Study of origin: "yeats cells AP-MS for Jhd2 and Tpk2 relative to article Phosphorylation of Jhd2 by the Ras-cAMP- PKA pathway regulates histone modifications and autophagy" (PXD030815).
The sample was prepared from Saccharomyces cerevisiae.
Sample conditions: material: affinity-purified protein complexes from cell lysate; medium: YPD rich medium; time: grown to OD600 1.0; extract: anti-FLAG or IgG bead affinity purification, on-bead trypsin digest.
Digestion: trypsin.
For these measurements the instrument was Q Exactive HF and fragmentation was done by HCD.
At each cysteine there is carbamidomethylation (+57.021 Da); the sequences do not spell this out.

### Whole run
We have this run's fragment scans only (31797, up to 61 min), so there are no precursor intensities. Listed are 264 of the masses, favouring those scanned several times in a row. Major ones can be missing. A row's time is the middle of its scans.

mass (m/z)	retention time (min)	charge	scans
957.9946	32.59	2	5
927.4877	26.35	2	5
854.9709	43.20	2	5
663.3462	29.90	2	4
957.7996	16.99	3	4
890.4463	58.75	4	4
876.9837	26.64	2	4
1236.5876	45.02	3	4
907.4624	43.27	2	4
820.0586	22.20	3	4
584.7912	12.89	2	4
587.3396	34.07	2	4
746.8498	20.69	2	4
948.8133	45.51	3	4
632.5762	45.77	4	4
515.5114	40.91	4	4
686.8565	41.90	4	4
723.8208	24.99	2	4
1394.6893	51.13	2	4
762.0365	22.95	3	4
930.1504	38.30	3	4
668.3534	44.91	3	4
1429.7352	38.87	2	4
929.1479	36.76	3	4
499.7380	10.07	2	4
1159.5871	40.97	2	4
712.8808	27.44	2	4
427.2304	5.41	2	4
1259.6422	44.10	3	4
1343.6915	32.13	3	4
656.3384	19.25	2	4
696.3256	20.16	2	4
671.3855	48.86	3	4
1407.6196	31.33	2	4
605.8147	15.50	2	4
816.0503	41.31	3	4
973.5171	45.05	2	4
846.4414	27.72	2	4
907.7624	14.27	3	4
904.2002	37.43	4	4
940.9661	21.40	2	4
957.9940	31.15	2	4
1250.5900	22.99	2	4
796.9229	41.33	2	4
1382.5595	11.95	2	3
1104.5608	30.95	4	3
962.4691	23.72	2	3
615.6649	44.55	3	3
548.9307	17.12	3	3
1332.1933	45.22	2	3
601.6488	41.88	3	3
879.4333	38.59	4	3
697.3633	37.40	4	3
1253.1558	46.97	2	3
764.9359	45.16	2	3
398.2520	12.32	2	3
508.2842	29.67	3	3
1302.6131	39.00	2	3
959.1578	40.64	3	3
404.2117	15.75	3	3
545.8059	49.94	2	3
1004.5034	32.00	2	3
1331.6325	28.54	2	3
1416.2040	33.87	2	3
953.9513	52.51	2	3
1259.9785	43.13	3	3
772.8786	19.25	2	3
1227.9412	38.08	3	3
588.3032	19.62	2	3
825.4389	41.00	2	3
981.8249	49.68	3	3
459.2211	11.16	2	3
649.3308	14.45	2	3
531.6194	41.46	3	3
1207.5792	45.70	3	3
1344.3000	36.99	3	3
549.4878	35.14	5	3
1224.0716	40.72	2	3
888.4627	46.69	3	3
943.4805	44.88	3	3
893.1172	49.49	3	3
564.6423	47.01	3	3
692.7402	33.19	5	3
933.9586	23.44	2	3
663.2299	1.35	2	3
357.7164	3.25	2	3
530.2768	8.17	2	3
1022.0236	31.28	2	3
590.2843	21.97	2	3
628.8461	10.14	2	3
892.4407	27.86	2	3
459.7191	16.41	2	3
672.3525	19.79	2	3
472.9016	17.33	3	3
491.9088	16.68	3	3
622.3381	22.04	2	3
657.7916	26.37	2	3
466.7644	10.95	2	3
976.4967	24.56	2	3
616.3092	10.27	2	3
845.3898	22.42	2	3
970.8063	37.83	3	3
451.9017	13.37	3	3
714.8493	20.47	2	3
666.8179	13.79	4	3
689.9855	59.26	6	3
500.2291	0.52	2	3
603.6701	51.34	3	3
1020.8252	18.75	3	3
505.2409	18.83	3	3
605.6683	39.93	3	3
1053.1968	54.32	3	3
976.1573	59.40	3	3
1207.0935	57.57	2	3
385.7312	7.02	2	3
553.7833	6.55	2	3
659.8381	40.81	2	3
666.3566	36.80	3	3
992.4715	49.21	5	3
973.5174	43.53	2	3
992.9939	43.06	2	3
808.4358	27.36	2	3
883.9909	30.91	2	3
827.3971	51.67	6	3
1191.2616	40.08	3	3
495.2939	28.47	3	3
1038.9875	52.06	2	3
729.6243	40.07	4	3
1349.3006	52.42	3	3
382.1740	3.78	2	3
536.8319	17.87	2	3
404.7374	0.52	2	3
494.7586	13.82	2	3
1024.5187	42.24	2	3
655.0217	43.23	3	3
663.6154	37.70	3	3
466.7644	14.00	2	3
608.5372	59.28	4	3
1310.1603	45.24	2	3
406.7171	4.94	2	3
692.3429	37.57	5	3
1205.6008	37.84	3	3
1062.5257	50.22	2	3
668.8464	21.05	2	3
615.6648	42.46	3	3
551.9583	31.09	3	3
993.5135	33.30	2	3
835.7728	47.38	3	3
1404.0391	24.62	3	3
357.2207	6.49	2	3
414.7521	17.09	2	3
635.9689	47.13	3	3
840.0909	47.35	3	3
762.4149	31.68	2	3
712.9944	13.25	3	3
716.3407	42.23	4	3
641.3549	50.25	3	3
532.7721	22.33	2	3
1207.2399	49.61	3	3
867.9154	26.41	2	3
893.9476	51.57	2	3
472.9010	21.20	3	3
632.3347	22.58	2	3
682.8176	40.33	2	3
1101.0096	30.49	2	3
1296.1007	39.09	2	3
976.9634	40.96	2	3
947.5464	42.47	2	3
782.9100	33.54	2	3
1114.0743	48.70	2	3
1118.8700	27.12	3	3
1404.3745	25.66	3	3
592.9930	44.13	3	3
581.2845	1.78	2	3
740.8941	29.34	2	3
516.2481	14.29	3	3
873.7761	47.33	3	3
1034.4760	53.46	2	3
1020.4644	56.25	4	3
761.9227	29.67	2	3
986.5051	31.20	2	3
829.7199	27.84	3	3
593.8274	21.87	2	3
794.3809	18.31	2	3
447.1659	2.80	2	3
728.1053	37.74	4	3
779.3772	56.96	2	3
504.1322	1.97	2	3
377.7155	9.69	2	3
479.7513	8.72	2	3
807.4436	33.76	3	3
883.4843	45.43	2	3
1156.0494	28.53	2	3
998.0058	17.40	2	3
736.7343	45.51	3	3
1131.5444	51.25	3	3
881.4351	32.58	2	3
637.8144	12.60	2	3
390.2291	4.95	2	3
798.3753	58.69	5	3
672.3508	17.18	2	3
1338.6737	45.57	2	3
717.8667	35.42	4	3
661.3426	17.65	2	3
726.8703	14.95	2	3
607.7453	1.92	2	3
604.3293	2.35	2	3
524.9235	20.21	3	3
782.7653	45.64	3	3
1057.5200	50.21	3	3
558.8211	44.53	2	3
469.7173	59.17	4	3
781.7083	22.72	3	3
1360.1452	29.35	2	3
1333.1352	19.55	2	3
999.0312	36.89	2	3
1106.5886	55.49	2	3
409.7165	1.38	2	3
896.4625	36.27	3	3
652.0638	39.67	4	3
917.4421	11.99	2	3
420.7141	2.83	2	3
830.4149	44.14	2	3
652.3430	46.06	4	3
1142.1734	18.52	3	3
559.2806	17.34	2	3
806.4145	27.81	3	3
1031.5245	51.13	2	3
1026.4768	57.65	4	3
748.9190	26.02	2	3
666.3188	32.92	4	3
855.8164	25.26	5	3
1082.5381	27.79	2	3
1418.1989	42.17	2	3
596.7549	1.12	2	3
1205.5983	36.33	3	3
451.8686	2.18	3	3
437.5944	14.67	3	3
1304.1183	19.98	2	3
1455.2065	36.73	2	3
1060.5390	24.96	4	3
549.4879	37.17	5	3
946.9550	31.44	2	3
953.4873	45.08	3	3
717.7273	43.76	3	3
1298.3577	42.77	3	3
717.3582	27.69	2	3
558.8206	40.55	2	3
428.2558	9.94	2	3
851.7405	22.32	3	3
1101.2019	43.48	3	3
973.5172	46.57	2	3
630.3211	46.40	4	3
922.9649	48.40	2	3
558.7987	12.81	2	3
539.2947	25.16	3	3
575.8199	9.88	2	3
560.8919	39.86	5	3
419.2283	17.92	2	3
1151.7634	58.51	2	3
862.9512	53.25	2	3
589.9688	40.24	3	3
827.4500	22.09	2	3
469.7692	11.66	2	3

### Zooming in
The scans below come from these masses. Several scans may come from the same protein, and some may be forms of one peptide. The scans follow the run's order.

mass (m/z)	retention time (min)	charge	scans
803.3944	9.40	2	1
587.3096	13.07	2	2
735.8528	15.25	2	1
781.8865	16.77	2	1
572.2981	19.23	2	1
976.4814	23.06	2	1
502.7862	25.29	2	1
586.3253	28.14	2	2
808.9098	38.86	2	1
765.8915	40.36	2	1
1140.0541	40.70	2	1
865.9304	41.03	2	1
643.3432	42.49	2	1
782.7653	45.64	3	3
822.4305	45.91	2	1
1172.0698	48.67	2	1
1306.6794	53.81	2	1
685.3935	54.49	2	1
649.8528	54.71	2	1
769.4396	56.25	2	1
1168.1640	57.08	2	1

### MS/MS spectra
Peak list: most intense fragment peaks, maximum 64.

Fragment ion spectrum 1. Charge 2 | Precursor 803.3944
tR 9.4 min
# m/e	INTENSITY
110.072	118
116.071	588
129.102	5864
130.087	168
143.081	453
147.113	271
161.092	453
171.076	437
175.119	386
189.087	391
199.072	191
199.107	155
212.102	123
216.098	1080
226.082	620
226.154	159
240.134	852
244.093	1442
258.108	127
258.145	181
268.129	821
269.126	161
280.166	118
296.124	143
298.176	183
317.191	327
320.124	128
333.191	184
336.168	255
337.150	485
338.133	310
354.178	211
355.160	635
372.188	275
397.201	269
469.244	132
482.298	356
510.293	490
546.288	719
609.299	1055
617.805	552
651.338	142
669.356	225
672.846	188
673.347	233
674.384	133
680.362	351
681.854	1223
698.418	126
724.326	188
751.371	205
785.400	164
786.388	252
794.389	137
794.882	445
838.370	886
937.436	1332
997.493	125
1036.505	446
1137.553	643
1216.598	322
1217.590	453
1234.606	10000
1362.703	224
Assignments: 175.119 = y_1 +R | 317.191 = y_3 +AA | 609.299 = y_5 +YE | 724.326 = y_6 +D | 838.370 = y_7 +N | 937.436 = y_8 +V | 1036.505 = y_9 +V | 1137.553 = y_10 +T | 1234.606 = y_11 +P | 617.805 = y_11++ | 1362.703 = y_12 +K | 681.854 = y_12++ | 244.093 = b_2 +NE | 372.188 = b_3 +K | 469.244 = b_4 +P | 669.356 = b_6 +TV | 997.493 = b_9 +VND | 1216.598 = y_11-H2O | 1217.590 = y_11-NH3 | 672.846 = y_12-H2O++ | 673.347 = y_12-NH3++ | 226.082 = b_2-H2O | 354.178 = b_3-H2O | 355.160 = b_3-NH3 | 216.098 = a_2 | 794.389 = precursor-H2O++ | 794.882 = precursor-NH3++ | 143.081 = AA internal | 199.107 = PT internal | 226.154 = KP internal | 240.134 = EK-H2O internal | 258.145 = EK internal | 280.166 = PTV-H2O internal | 298.176 = PTV internal
Peptide candidates:
#1 NEKPTVVNDYEAAR, probability 0.99

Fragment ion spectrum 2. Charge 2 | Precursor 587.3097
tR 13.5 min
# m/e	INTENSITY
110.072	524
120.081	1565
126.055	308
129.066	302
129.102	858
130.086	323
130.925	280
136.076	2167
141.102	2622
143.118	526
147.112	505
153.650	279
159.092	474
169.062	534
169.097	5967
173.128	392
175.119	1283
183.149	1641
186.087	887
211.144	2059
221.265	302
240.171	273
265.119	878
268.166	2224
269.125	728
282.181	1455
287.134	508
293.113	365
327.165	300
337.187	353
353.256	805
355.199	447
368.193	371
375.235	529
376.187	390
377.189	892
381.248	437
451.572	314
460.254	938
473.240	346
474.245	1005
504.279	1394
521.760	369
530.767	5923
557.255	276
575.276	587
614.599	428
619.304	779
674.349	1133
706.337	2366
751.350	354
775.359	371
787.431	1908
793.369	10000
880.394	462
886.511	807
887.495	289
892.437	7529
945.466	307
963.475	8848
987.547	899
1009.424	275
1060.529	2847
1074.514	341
Assignments: 175.119 = y_1 +R | 375.235 = y_3 +SL | 504.279 = y_4 +E | 619.304 = y_5 +D | 706.337 = y_6 +S | 793.369 = y_7 +S | 892.437 = y_8 +V | 963.475 = y_9 +A | 1060.529 = y_10 +P | 530.767 = y_10++ | 211.144 = b_2 +IP | 282.181 = b_3 +A | 381.248 = b_4 +V | 775.359 = y_7-H2O | 945.466 = y_9-H2O | 473.240 = y_9-H2O++ | 521.760 = y_10-H2O++ | 183.149 = a_2 | 353.256 = a_4 | 141.102 = PA-CO internal | 169.097 = PA internal | 268.166 = PAV internal | 355.199 = PAVS internal | 557.255 = PAVSSD internal
Peptide candidates:
#1 IPAVSSDESLR, probability 0.99

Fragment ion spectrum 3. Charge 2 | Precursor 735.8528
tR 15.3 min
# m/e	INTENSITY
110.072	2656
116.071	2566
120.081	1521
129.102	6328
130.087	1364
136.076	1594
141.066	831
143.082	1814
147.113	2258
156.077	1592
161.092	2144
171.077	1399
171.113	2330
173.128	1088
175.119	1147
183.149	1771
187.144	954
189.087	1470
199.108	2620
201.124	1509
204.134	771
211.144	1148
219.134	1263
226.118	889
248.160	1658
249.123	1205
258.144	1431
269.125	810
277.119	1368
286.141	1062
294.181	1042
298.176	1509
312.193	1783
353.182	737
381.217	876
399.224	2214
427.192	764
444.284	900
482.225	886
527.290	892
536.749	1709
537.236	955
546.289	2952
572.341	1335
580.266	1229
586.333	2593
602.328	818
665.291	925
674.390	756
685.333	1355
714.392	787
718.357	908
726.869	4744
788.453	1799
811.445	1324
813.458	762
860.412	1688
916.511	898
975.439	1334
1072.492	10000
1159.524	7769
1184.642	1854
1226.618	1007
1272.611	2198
Assignments: 175.119 = y_1 +R | 602.328 = y_5 | 860.412 = y_7 +EE | 975.439 = y_8 +D | 1072.492 = y_9 +P | 536.749 = y_9++ | 1159.524 = y_10 +S | 580.266 = y_10++ | 1272.611 = y_11 +I | 685.333 = y_12++ +P | 199.108 = b_2 +TP | 312.193 = b_3 +I | 399.224 = b_4 +S | 294.181 = b_3-H2O | 381.217 = b_4-H2O | 171.113 = a_2 | 298.176 = PIS internal
Peptide candidates:
#1 TPISPDEEELGQR, probability 0.90

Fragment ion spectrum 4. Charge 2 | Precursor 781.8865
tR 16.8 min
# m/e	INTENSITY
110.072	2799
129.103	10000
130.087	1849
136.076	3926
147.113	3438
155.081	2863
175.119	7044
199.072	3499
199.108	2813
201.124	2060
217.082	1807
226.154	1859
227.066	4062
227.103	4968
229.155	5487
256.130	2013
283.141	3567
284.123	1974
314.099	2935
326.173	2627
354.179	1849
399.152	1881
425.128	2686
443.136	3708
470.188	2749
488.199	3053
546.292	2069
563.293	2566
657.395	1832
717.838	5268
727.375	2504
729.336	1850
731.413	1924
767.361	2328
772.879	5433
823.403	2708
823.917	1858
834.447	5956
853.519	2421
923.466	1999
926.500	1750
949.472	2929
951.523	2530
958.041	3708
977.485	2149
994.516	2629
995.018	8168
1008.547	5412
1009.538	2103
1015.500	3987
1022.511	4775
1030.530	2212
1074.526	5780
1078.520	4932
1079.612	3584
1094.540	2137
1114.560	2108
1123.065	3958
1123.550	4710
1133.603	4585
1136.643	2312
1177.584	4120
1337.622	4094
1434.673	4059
Assignments: 175.119 = y_1 +R | 834.447 = y_7 | 949.472 = y_8 +D | 1078.520 = y_9 +E | 1177.584 = y_10 +V | 1337.622 = y_11 +C | 1434.673 = y_12 +P | 717.838 = y_12++ | 226.154 = b_2 +KP | 772.879 = precursor-H2O++
Peptide candidates:
#1 KPCVEDGFVIQDR, probability 0.99

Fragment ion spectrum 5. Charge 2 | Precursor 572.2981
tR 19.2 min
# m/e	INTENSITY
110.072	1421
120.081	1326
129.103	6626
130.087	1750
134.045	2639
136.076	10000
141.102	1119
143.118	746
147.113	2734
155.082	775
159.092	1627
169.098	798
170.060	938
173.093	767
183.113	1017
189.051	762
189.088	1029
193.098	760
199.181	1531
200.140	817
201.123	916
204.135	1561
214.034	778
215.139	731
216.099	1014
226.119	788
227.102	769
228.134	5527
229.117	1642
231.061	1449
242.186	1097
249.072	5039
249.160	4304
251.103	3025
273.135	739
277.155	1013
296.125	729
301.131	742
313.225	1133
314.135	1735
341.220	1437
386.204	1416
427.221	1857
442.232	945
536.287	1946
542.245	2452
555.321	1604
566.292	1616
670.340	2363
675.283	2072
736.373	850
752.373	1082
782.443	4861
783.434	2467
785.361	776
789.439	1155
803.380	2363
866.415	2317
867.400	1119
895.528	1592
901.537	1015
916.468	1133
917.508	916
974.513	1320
Assignments: 134.045 = y_1 +D | 249.072 = y_2 +D | 675.283 = y_6 | 803.380 = y_7 +K | 916.468 = y_8 +L | 228.134 = b_3 +GGL | 341.220 = b_4 +L | 782.443 = b_8 | 895.528 = b_9 +L | 231.061 = y_2-H2O | 200.140 = a_3 | 313.225 = a_4 | 296.125 = PSE-H2O internal | 314.135 = PSE internal | 427.221 = PSEL internal | 442.232 = KPSE internal | 542.245 = PSELD internal
Peptide candidates:
#1 GGLLKPSELDD, probability 0.99

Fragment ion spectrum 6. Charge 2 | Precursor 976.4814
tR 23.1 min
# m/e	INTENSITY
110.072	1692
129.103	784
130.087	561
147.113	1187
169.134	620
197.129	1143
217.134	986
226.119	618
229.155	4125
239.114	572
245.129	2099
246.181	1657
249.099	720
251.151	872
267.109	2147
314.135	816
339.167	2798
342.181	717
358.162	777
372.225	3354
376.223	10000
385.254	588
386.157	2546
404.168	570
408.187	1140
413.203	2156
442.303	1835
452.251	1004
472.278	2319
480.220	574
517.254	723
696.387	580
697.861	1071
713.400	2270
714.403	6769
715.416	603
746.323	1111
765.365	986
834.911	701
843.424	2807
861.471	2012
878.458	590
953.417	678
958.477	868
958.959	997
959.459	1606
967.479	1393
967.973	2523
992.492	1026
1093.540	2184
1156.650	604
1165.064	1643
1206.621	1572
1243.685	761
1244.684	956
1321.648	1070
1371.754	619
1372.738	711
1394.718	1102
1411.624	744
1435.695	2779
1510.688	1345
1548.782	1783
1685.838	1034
Assignments: 765.365 = y_7 | 878.458 = y_8 +L | 992.492 = y_9 +N | 1093.540 = y_10 +T | 1206.621 = y_11 +I | 1321.648 = y_12 +D | 1435.695 = y_13 +N | 1548.782 = y_14 +L | 1685.838 = y_15 +H | 843.424 = y_15++ | 267.109 = b_2 +HE | 404.168 = b_3 +H | 517.254 = b_4 +L | 746.323 = b_6 +ND | 834.911 = y_15-NH3++ | 249.099 = b_2-H2O | 386.157 = b_3-H2O | 239.114 = a_2 | 480.220 = HLND internal | 110.072 = immonium H
Peptide candidates:
#1 HEHLNDITNLTNNFGGR, probability 0.90

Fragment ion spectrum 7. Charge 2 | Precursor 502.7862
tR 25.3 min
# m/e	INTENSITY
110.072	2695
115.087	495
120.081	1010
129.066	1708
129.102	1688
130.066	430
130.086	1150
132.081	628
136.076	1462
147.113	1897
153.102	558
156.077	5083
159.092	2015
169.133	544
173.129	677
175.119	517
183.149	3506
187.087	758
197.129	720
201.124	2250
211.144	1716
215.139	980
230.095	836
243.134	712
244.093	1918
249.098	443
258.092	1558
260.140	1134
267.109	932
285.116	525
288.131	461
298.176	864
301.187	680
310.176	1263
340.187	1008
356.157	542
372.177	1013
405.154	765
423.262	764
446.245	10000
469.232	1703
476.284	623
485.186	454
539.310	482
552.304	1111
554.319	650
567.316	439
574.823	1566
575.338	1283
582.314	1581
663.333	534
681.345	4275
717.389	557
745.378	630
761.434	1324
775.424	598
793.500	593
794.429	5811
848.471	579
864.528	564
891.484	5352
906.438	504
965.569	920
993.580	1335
Assignments: 147.113 = y_1 +K | 310.176 = y_2 +Y | 423.262 = y_3 +L | 552.304 = y_4 +E | 681.345 = y_5 +E | 794.429 = y_6 +L | 891.484 = y_7 +P | 446.245 = y_7++ | 211.144 = b_2 +IP | 582.314 = b_5 +LEE | 129.102 = y_1-H2O | 130.086 = y_1-NH3 | 663.333 = y_5-H2O | 183.149 = a_2 | 554.319 = a_5 | 215.139 = LE-CO internal | 243.134 = LE internal | 340.187 = PLE internal | 372.177 = LEE internal | 469.232 = PLEE internal | 745.378 = PLEELY internal | 136.076 = immonium Y
Peptide candidates:
#1 IPLEELYK, probability 0.99

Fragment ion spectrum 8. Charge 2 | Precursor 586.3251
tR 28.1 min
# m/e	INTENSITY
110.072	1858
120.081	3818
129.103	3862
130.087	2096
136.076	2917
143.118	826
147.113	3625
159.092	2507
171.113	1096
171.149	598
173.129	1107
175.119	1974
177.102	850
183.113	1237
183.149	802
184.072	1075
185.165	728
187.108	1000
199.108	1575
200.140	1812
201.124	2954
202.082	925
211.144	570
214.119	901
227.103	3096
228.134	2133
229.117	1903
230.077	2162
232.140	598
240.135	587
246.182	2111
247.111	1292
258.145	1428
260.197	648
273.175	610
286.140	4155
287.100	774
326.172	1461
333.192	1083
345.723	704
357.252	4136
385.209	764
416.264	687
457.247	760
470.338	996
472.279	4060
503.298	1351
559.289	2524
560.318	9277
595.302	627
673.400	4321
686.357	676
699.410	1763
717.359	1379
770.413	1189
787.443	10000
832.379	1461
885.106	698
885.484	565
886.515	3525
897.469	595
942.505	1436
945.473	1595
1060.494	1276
Assignments: 175.119 = y_1 +R | 232.140 = y_2 +G | 416.264 = y_4 +IA | 503.298 = y_5 +S | 560.318 = y_6 +G | 673.400 = y_7 +L | 787.443 = y_8 +N | 886.515 = y_9 +V | 286.140 = b_3 +GDI | 385.209 = b_4 +V | 770.413 = y_8-NH3 | 258.145 = a_3
Peptide candidates:
#1 GDIVNLGSIAGR, probability 0.99

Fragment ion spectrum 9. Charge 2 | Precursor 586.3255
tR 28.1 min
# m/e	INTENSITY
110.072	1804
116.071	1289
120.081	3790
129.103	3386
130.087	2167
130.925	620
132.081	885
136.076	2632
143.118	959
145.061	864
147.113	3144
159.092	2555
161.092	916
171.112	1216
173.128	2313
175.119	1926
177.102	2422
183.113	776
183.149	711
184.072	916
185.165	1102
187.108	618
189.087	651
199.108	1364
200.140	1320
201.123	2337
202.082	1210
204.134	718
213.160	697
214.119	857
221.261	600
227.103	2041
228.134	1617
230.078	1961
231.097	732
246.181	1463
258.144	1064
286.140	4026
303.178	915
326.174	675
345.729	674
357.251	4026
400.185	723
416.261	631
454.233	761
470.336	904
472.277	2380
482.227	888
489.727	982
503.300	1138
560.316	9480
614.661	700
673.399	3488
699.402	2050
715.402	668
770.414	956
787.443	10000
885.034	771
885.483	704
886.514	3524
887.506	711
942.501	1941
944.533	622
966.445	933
The same precursor as scan 8 and at about the same time. The peaks in common include scan 8's b_3, y_1, y_4, y_6, y_7, y_8 and y_9.
Assignments: 175.119 = y_1 +R | 303.178 = y_3 +AG | 416.261 = y_4 +I | 560.316 = y_6 +GS | 673.399 = y_7 +L | 787.443 = y_8 +N | 886.514 = y_9 +V | 286.140 = b_3 +GDI | 770.414 = y_8-NH3 | 482.227 = b_5-NH3 | 145.061 = a_2 | 258.144 = a_3
Peptide candidates:
#1 GDIVNLGSIAGR, probability 0.99

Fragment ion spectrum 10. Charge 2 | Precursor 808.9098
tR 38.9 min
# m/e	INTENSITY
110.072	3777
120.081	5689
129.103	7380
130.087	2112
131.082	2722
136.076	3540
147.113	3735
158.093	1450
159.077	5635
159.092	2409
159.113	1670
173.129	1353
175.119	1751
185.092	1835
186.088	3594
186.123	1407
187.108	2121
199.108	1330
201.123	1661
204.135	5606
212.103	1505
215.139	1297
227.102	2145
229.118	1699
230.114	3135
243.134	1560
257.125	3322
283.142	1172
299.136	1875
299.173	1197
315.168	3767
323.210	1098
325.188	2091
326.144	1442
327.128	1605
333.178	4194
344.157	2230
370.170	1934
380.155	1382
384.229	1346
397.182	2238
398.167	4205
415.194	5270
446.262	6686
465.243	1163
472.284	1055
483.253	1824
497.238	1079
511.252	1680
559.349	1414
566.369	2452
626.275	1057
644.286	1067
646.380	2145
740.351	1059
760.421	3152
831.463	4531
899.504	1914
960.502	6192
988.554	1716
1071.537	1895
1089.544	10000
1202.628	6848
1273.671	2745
Assignments: 147.113 = y_1 +K | 204.135 = y_2 +G | 333.178 = y_3 +E | 446.262 = y_4 +I | 559.349 = y_5 +I | 646.380 = y_6 +S | 760.421 = y_7 +N | 831.463 = y_8 +A | 960.502 = y_9 +E | 1089.544 = y_10 +E | 1202.628 = y_11 +L | 1273.671 = y_12 +A | 159.077 = b_2 +SA | 230.114 = b_3 +A | 344.157 = b_4 +N | 415.194 = b_5 +A | 129.103 = y_1-H2O | 130.087 = y_1-NH3 | 186.123 = y_2-H2O | 187.108 = y_2-NH3 | 315.168 = y_3-H2O | 1071.537 = y_10-H2O | 212.103 = b_3-H2O | 326.144 = b_4-H2O | 327.128 = b_4-NH3 | 397.182 = b_5-H2O | 398.167 = b_5-NH3 | 511.252 = b_6-NH3 | 131.082 = a_2 | 158.093 = AN-CO internal | 173.129 = SI-CO internal | 186.088 = AN internal | 201.123 = SI internal | 215.139 = LE-CO internal | 243.134 = LE internal | 257.125 = AAN internal | 299.173 = NAL internal
Peptide candidates:
#1 SAANALEEANSIIEGK, probability 0.99

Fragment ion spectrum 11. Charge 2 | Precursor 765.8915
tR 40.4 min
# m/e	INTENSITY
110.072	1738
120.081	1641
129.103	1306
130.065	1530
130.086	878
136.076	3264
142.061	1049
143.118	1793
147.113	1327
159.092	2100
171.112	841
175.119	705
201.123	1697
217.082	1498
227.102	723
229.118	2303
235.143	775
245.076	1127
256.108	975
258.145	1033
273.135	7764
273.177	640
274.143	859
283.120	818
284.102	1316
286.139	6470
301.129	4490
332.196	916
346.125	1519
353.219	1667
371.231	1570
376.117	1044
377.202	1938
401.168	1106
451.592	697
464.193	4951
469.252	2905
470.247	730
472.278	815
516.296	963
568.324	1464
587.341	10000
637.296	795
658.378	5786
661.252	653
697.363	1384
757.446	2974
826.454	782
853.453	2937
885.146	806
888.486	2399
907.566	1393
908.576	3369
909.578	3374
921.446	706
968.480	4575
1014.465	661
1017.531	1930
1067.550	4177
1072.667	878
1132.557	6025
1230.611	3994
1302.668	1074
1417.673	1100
Assignments: 147.113 = y_1 +K | 377.202 = y_3 +TE | 587.341 = y_5 +PL | 658.378 = y_6 +A | 757.446 = y_7 +V | 888.486 = y_8 +M | 1017.531 = y_9 +E | 1132.557 = y_10 +D | 1302.668 = y_12 +GI | 229.118 = b_2 +ID | 286.139 = b_3 +G | 129.103 = y_1-H2O | 130.086 = y_1-NH3 | 472.278 = y_4-H2O | 201.123 = a_2 | 258.145 = a_3 | 376.117 = DEM internal | 401.168 = DGID internal
Peptide candidates:
#1 IDGIDEMVAPLTEK, probability 0.99

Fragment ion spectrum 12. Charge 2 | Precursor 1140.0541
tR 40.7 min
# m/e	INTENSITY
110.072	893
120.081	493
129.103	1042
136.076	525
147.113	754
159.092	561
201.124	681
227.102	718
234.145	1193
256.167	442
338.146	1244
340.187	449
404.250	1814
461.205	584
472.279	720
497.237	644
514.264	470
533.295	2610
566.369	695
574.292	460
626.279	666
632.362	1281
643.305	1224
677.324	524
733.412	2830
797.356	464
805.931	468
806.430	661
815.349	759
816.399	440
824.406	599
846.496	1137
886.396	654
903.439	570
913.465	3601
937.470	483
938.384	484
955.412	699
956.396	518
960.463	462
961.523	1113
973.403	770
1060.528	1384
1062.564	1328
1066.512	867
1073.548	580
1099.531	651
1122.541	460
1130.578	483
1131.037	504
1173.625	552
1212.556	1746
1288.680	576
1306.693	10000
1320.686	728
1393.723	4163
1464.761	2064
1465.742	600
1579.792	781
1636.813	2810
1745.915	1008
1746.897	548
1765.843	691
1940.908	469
Assignments: 147.113 = y_1 +K | 234.145 = y_2 +S | 404.250 = y_4 +GI | 533.295 = y_5 +E | 632.362 = y_6 +V | 733.412 = y_7 +T | 846.496 = y_8 +I | 961.523 = y_9 +D | 1062.564 = y_10 +T | 1306.693 = y_12 +PF | 1393.723 = y_13 +S | 1464.761 = y_14 +A | 1579.792 = y_15 +D | 1636.813 = y_16 +G | 1765.843 = y_17 +E | 256.167 = b_3 +AAL | 514.264 = b_6 +SGN | 643.305 = b_7 +E | 815.349 = b_9 +GD | 886.396 = b_10 +A | 129.103 = y_1-H2O | 1288.680 = y_12-H2O | 497.237 = b_6-NH3 | 626.279 = b_7-NH3 | 955.412 = b_11-H2O | 956.396 = b_11-NH3 | 201.124 = LS internal | 461.205 = PFTD internal | 574.292 = PFTDI internal | 120.081 = immonium F
Peptide candidates:
#1 AALSGNEGDASPFTDITVEGISK, probability 0.99

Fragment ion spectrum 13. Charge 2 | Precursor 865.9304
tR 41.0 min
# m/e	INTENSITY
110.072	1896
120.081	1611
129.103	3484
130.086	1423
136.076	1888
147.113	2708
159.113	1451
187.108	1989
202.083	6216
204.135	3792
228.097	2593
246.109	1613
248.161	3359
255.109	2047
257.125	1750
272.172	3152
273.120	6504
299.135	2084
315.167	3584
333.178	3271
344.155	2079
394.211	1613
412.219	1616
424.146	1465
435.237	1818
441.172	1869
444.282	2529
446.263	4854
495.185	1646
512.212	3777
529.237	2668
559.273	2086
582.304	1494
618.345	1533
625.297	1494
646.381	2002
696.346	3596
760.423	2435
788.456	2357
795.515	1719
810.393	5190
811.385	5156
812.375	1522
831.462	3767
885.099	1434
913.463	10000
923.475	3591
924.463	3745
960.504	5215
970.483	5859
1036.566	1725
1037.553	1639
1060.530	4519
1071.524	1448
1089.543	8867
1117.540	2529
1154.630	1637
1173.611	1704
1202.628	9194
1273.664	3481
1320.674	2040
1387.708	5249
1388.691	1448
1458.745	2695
Compared with scan 10, the neutral mass is about 114.04 Da heavier. Recurring here: scan 10's y_4, y_6, y_7, y_8, y_9, y_10, y_11 and y_12. Moved by the same mass: scan 10's b_2 to 273.120 (b_3 here), b_3 to 344.155 (b_4 here), b_5 to 529.237 (b_6 here).
Assignments: 147.113 = y_1 +K | 204.135 = y_2 +G | 333.178 = y_3 +E | 446.263 = y_4 +I | 646.381 = y_6 +SI | 760.423 = y_7 +N | 831.462 = y_8 +A | 960.504 = y_9 +E | 1089.543 = y_10 +E | 1202.628 = y_11 +L | 1273.664 = y_12 +A | 1387.708 = y_13 +N | 1458.745 = y_14 +A | 202.083 = b_2 +NS | 273.120 = b_3 +A | 344.155 = b_4 +A | 529.237 = b_6 +NA | 129.103 = y_1-H2O | 130.086 = y_1-NH3 | 187.108 = y_2-NH3 | 315.167 = y_3-H2O | 1071.524 = y_10-H2O | 255.109 = b_3-H2O | 441.172 = b_5-NH3 | 512.212 = b_6-NH3 | 625.297 = b_7-NH3 | 257.125 = AAN internal
Peptide candidates:
#1 NSAANALEEANSIIEGK, probability 0.99

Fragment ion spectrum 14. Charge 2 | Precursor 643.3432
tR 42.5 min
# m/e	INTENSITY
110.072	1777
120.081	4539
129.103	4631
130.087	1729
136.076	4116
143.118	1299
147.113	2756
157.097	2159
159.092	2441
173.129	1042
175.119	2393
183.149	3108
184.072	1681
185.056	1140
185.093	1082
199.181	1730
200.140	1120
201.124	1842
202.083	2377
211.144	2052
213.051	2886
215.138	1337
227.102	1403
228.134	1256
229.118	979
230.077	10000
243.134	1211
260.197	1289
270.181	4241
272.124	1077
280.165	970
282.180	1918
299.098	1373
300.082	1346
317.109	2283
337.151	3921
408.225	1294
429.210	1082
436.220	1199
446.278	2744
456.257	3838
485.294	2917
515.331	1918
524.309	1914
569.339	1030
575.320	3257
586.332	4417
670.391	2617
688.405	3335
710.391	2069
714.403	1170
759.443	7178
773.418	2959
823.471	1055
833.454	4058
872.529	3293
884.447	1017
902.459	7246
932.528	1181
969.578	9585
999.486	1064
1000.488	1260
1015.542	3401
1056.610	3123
Assignments: 147.113 = y_1 +K | 260.197 = y_2 +L | 446.278 = y_3 +W | 575.320 = y_4 +E | 688.405 = y_5 +I | 759.443 = y_6 +A | 872.529 = y_7 +L | 969.578 = y_8 +P | 485.294 = y_8++ | 1056.610 = y_9 +S | 230.077 = b_2 +ND | 317.109 = b_3 +S | 129.103 = y_1-H2O | 130.087 = y_1-NH3 | 670.391 = y_5-H2O | 213.051 = b_2-NH3 | 299.098 = b_3-H2O | 300.082 = b_3-NH3 | 202.083 = a_2 | 157.097 = SP-CO internal | 183.149 = PL-CO internal | 185.093 = SP internal | 211.144 = PL internal | 215.138 = IE-CO internal | 243.134 = IE internal | 282.180 = PLA internal | 524.309 = PLAIE internal | 710.391 = PLAIEW internal | 159.092 = immonium W
Peptide candidates:
#1 NDSPLAIEWLK, probability 0.99

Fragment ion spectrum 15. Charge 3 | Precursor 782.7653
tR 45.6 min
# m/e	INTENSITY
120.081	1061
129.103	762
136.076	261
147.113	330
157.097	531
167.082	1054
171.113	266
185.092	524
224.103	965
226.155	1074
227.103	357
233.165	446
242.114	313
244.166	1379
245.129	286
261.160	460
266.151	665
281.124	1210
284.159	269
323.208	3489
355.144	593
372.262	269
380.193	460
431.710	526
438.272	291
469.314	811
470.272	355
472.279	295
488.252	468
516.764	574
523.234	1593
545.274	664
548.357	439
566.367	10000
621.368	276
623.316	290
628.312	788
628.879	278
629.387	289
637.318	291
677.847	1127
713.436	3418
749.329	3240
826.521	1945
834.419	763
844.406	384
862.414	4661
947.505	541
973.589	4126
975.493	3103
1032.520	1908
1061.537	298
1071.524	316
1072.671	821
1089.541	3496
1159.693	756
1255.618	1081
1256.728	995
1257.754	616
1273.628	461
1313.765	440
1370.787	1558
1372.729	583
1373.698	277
Assignments: 147.113 = y_1 +K | 469.314 = b_4 | 566.367 = b_5 +P | 713.436 = b_13++ | 129.103 = y_1-H2O | 323.208 = b_3-H2O | 226.155 = b_4-H2O++ | 548.357 = b_5-H2O | 120.081 = immonium F
Peptide candidates:
#1 LNIKPLTTRLFAGMSPEMAKK, probability 0.90

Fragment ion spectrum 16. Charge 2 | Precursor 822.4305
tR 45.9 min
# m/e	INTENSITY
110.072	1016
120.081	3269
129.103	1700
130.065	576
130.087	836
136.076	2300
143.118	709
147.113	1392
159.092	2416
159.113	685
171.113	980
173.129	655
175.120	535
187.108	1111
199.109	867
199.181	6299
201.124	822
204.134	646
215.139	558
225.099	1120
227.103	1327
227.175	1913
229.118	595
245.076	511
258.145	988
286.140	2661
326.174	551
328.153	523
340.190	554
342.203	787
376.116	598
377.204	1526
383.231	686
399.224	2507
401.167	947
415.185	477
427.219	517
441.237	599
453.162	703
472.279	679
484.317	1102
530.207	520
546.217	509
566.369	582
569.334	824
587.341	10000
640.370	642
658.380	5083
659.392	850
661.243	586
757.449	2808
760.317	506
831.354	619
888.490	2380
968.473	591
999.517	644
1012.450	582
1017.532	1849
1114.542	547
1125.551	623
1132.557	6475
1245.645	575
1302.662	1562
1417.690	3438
Compared with scan 11, this peptide measures about 113.08 Da heavier. Shared peaks include scan 11's y_3, y_5, y_6, y_7, y_8, y_9, y_10 and y_12. Moved by the same mass: scan 11's b_2 to 342.203 (b_3 here), b_3 to 399.224 (b_4 here).
Assignments: 147.113 = y_1 +K | 377.204 = y_3 +TE | 587.341 = y_5 +PL | 658.380 = y_6 +A | 757.449 = y_7 +V | 888.490 = y_8 +M | 1017.532 = y_9 +E | 1132.557 = y_10 +D | 1245.645 = y_11 +I | 1302.662 = y_12 +G | 1417.690 = y_13 +D | 227.175 = b_2 +LI | 342.203 = b_3 +D | 399.224 = b_4 +G | 129.103 = y_1-H2O | 130.087 = y_1-NH3 | 258.145 = y_2-H2O | 472.279 = y_4-H2O | 569.334 = y_5-H2O | 640.370 = y_6-H2O | 999.517 = y_9-H2O | 1114.542 = y_10-H2O | 968.473 = b_9-H2O | 199.181 = a_2 | 143.118 = GI-CO internal | 171.113 = GI internal | 201.124 = ID-CO internal | 215.139 = LT internal | 229.118 = ID internal | 245.076 = DE internal | 286.140 = IDG internal | 376.116 = DEM internal | 383.231 = APLT internal | 401.167 = DGID internal | 415.185 = GIDE internal | 441.237 = PLTE internal
Peptide candidates:
#1 LIDGIDEMVAPLTEK, probability 0.99

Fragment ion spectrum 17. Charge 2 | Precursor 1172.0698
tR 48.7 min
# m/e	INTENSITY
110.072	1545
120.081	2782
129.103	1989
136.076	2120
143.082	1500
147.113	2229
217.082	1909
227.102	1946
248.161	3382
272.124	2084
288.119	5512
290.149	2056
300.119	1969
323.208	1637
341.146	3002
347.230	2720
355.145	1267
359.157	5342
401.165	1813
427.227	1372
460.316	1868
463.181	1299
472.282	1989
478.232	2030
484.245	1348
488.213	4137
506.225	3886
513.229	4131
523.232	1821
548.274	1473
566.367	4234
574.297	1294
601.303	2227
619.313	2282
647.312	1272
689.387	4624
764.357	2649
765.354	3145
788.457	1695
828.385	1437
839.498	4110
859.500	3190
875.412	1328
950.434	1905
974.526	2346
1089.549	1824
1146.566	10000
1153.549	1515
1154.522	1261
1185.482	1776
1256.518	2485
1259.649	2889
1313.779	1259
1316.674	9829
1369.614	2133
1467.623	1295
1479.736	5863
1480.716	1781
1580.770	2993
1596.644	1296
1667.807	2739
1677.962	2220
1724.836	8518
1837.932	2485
Assignments: 147.113 = y_1 +K | 248.161 = y_2 +T | 347.230 = y_3 +V | 460.316 = y_4 +I | 689.387 = y_6 +ND | 788.457 = y_7 +V | 859.500 = y_8 +A | 974.526 = y_9 +D | 1089.549 = y_10 +D | 1146.566 = y_11 +G | 1259.649 = y_12 +L | 1316.674 = y_13 +G | 1479.736 = y_14 +Y | 1580.770 = y_15 +T | 1667.807 = y_16 +S | 1724.836 = y_17 +G | 1837.932 = y_18 +L | 217.082 = b_2 +SE | 288.119 = b_3 +A | 359.157 = b_4 +A | 506.225 = b_5 +F | 619.313 = b_6 +L | 1369.614 = b_14 | 129.103 = y_1-H2O | 341.146 = b_4-H2O | 488.213 = b_5-H2O | 601.303 = b_6-H2O | 478.232 = a_5 | 143.082 = AA internal | 272.124 = EAA internal | 290.149 = AAF internal | 401.165 = LGDD internal | 120.081 = immonium F | 136.076 = immonium Y
Peptide candidates:
#1 SEAAFLGSTYGLGDDAVNDIVTK, probability 0.99

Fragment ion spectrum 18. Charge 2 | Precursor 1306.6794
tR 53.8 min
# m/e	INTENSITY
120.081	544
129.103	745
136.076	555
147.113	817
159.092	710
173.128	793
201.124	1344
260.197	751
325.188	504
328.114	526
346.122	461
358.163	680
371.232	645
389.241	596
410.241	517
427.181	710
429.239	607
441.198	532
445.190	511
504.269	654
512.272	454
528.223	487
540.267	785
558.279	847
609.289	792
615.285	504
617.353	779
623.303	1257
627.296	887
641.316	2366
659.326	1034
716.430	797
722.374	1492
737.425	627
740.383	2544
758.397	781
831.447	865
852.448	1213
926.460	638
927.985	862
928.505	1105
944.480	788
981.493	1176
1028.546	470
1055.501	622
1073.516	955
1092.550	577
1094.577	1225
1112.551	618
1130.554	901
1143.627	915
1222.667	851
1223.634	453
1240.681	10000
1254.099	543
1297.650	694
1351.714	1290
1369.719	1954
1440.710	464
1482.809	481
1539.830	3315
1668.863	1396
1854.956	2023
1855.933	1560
Assignments: 147.113 = y_1 +K | 260.197 = y_2 +L | 389.241 = y_3 +E | 504.269 = y_4 +D | 617.353 = y_5 +L | 716.430 = y_6 +V | 831.447 = y_7 +D | 1143.627 = y_10 +PSK | 1240.681 = y_11 +P | 1369.719 = y_12 +E | 1482.809 = y_13 +I | 1539.830 = y_14 +G | 1668.863 = y_15 +E | 1854.956 = y_16 +W | 927.985 = y_16++ | 1092.550 = y_19++ +ETV | 201.124 = b_2 +SI | 429.239 = b_4 +ID | 558.279 = b_5 +E | 659.326 = b_6 +T | 758.397 = b_7 +V | 944.480 = b_8 +W | 1073.516 = b_9 +E | 1112.551 = b_20++ | 129.103 = y_1-H2O | 371.232 = y_3-H2O | 1222.667 = y_11-H2O | 1351.714 = y_12-H2O | 540.267 = b_5-H2O | 641.316 = b_6-H2O | 740.383 = b_7-H2O | 926.460 = b_8-H2O | 1055.501 = b_9-H2O | 173.128 = a_2 | 358.163 = IDE internal | 410.241 = PPSK internal | 159.092 = immonium W
Peptide candidates:
#1 SIIDETVWEGIEPPSKDVLDELK, probability 0.90

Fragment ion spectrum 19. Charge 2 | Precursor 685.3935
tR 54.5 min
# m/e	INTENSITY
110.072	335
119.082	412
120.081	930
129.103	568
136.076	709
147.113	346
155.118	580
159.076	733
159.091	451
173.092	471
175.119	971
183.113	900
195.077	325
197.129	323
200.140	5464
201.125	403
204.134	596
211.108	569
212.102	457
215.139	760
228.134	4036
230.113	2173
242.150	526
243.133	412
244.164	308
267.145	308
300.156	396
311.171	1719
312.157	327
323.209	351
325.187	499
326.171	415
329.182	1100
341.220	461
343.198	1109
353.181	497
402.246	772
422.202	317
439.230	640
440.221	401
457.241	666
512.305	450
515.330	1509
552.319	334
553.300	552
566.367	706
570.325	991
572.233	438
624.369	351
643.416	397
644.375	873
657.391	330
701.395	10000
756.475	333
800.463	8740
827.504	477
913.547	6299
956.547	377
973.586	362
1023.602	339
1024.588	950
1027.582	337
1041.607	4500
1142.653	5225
Assignments: 175.119 = y_1 +R | 402.246 = y_4 +VGA | 515.330 = y_5 +L | 644.375 = y_6 +E | 701.395 = y_7 +G | 800.463 = y_8 +V | 913.547 = y_9 +L | 1041.607 = y_10 +Q | 1142.653 = y_11 +T | 228.134 = b_2 +NL | 329.182 = b_3 +T | 457.241 = b_4 +Q | 570.325 = b_5 +L | 1023.602 = y_10-H2O | 1024.588 = y_10-NH3 | 512.305 = y_10-H2O++ | 211.108 = b_2-NH3 | 311.171 = b_3-H2O | 312.157 = b_3-NH3 | 439.230 = b_4-H2O | 552.319 = b_5-H2O | 553.300 = b_5-NH3 | 200.140 = a_2 | 197.129 = LT-H2O internal | 212.102 = TQ-H2O internal | 215.139 = LT internal | 230.113 = TQ internal | 242.150 = QL internal | 243.133 = EL internal | 300.156 = GEL internal | 325.187 = LTQ-H2O internal | 341.220 = QLV internal | 343.198 = LTQ internal
Peptide candidates:
#1 NLTQLVGELVGAR, probability 0.99

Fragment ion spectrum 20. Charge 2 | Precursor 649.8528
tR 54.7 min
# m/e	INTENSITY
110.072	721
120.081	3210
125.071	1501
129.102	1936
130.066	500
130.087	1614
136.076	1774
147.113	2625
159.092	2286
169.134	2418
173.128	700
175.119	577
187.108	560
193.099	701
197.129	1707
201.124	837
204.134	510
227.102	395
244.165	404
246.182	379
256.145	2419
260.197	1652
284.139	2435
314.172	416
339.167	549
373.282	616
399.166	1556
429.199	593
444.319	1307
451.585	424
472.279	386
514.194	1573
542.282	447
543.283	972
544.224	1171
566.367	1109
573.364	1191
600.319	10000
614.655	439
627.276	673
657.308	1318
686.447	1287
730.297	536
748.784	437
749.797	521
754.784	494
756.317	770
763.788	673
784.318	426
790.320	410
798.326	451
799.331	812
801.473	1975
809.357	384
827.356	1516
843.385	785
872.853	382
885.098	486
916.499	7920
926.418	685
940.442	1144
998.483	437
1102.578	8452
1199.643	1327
Assignments: 147.113 = y_1 +K | 260.197 = y_2 +L | 373.282 = y_3 +L | 444.319 = y_4 +A | 573.364 = y_5 +E | 686.447 = y_6 +I | 801.473 = y_7 +D | 916.499 = y_8 +D | 1102.578 = y_9 +W | 600.319 = y_10++ +P | 197.129 = b_2 +VP | 926.418 = b_8 | 129.102 = y_1-H2O | 130.087 = y_1-NH3 | 543.283 = y_9-NH3++ | 169.134 = a_2 | 256.145 = PW-CO internal | 284.139 = PW internal | 314.172 = IEA internal | 399.166 = PWD internal | 429.199 = DIEA internal | 514.194 = PWDD internal | 627.276 = PWDDI internal | 756.317 = PWDDIE internal | 159.092 = immonium W
Peptide candidates:
#1 VPWDDIEALLK, probability 0.99

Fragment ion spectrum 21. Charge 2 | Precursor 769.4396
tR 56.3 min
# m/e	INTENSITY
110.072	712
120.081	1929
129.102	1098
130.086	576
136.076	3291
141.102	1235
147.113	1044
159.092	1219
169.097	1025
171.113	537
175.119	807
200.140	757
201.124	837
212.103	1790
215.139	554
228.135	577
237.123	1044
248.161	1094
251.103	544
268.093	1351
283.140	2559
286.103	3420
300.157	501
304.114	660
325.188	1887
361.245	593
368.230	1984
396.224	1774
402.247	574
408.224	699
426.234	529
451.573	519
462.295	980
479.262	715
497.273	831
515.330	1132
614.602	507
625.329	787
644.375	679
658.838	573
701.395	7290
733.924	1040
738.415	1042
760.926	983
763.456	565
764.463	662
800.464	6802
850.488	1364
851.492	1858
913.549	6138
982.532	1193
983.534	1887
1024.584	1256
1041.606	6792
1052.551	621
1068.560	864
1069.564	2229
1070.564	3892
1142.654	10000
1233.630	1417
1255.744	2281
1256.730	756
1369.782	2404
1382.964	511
Relative to scan 19, this peptide measures about 168.09 Da heavier. Shared peaks include scan 19's y_4, y_5, y_6, y_7, y_8, y_9, y_10 and y_11. Shifted by that mass: scan 19's b_2 to 396.224 (b_4 here), b_3 to 497.273 (b_5 here), b_4 to 625.329 (b_6 here), b_5 to 738.415 (b_7 here).
Assignments: 175.119 = y_1 +R | 402.247 = y_4 +VGA | 515.330 = y_5 +L | 644.375 = y_6 +E | 701.395 = y_7 +G | 800.464 = y_8 +V | 913.549 = y_9 +L | 1041.606 = y_10 +Q | 1142.654 = y_11 +T | 1255.744 = y_12 +L | 1369.782 = y_13 +N | 733.924 = y_14++ +P | 169.097 = b_2 +AP | 283.140 = b_3 +N | 396.224 = b_4 +L | 497.273 = b_5 +T | 625.329 = b_6 +Q | 738.415 = b_7 +L | 1024.584 = y_10-NH3 | 479.262 = b_5-H2O | 141.102 = a_2 | 368.230 = a_4 | 760.926 = precursor-NH3++ | 200.140 = NL-CO internal | 212.103 = PN internal | 215.139 = LT internal | 228.135 = NL internal | 300.157 = GEL internal | 325.188 = PNL internal | 426.234 = PNLT internal
Peptide candidates:
#1 APNLTQLVGELVGAR, probability 0.99

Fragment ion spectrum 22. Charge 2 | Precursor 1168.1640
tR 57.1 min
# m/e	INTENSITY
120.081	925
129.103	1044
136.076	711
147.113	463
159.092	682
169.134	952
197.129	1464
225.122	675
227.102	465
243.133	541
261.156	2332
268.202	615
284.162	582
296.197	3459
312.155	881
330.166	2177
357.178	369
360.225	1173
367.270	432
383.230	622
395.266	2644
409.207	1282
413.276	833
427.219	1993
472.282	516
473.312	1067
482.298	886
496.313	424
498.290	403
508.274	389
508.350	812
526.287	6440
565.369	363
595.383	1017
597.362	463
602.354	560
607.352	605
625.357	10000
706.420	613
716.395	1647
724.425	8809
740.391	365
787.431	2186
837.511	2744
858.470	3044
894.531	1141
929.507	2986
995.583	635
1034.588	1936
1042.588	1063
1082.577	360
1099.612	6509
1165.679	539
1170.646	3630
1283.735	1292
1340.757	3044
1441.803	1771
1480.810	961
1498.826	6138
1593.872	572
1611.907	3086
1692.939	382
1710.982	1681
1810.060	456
Assignments: 147.113 = y_1 +K | 261.156 = y_2 +N | 360.225 = y_3 +V | 473.312 = y_4 +L | 602.354 = y_5 +E | 716.395 = y_6 +N | 787.431 = y_7 +A | 858.470 = y_8 +A | 929.507 = y_9 +A | 1042.588 = y_10 +L | 1099.612 = y_11 +G | 1170.646 = y_12 +A | 1283.735 = y_13 +L | 1340.757 = y_14 +G | 1441.803 = y_15 +T | 1498.826 = y_16 +G | 1611.907 = y_17 +I | 1710.982 = y_18 +V | 1810.060 = y_19 +V | 243.133 = b_2 +(+42.01)-SL | 330.166 = b_3 +S | 427.219 = b_4 +P | 526.287 = b_5 +V | 625.357 = b_6 +V | 724.425 = b_7 +V | 837.511 = b_8 +I | 894.531 = b_9 +G | 995.583 = b_10 +T | 1165.679 = b_12 +GL | 129.103 = y_1-H2O | 1082.577 = y_11-NH3 | 1480.810 = y_16-H2O | 225.122 = b_2-H2O | 312.155 = b_3-H2O | 409.207 = b_4-H2O | 508.274 = b_5-H2O | 607.352 = b_6-H2O | 706.420 = b_7-H2O | 1034.588 = b_11-H2O | 498.290 = a_5 | 597.362 = a_6 | 169.134 = PV-CO internal | 197.129 = PV internal | 284.162 = SPV internal | 296.197 = PVV internal | 357.178 = NEL internal | 383.230 = SPVV internal | 395.266 = PVVV internal | 508.350 = PVVVI internal | 565.369 = PVVVIG internal
Peptide candidates:
#1 (+42.01)-SLSPVVVIGTGLAGLAAANELVNK, probability 0.99

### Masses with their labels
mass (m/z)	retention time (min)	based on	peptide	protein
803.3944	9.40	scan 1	NEKPTVVNDYEAAR	MBF1
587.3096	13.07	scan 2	IPAVSSDESLR	DUG1
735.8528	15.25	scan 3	TPISPDEEELGQR	RPB2
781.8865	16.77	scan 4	KPCVEDGFVIQDR	RPB2
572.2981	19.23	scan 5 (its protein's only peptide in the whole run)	GGLLKPSELDD	CRM1 (rests on one peptide)
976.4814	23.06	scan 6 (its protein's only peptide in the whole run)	HEHLNDITNLTNNFGGR	ILV6 (rests on one peptide)
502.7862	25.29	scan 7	IPLEELYK	SUI2
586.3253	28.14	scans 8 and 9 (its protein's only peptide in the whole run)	GDIVNLGSIAGR	YMR226C (rests on one peptide)
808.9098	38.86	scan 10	SAANALEEANSIIEGK	NOP58
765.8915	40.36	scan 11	IDGIDEMVAPLTEK	DUG1
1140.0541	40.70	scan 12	AALSGNEGDASPFTDITVEGISK	RPB2
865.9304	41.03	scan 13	NSAANALEEANSIIEGK	NOP58
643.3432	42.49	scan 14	NDSPLAIEWLK	FRD1
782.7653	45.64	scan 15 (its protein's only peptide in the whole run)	LNIKPLTTRLFAGMSPEMAKK	DPM1 (rests on one peptide)
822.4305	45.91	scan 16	LIDGIDEMVAPLTEK	DUG1
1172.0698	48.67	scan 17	SEAAFLGSTYGLGDDAVNDIVTK	SEC27
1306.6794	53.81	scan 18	SIIDETVWEGIEPPSKDVLDELK	SUI2
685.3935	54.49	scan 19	NLTQLVGELVGAR	NOP58
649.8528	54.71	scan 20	VPWDDIEALLK	MDY2
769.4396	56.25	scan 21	APNLTQLVGELVGAR	NOP58
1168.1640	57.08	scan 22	(+42.01)-SLSPVVVIGTGLAGLAAANELVNK	FRD1

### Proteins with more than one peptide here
- Scans 2, 11 and 16: 3 peptides of Cys-Gly metallodipeptidase DUG1 (DUG1, P43616). These scans cover residues 29-39 and 263-277 of its 481 residues.
- Scans 3, 4 and 12: 3 peptides of DNA-directed RNA polymerase II subunit RPB2 (RPB2, P08518). These scans cover residues 315-327, 916-928 and 1035-1057 of its 1224 residues.
- Scans 7 and 18: 2 peptides of Eukaryotic translation initiation factor 2 subunit alpha (SUI2, P20459). These scans cover residues 121-128 and 148-170 of its 304 residues.
- Scans 10, 13, 19 and 21: 4 peptides of Nucleolar protein 58 (NOP58, Q12499). These scans cover residues 51-67 and 284-298 of its 511 residues.
- Scans 14 and 22: 2 peptides of Fumarate reductase 1 (FRD1, P32614). These scans cover residues 2-25 and 92-102 of its 470 residues.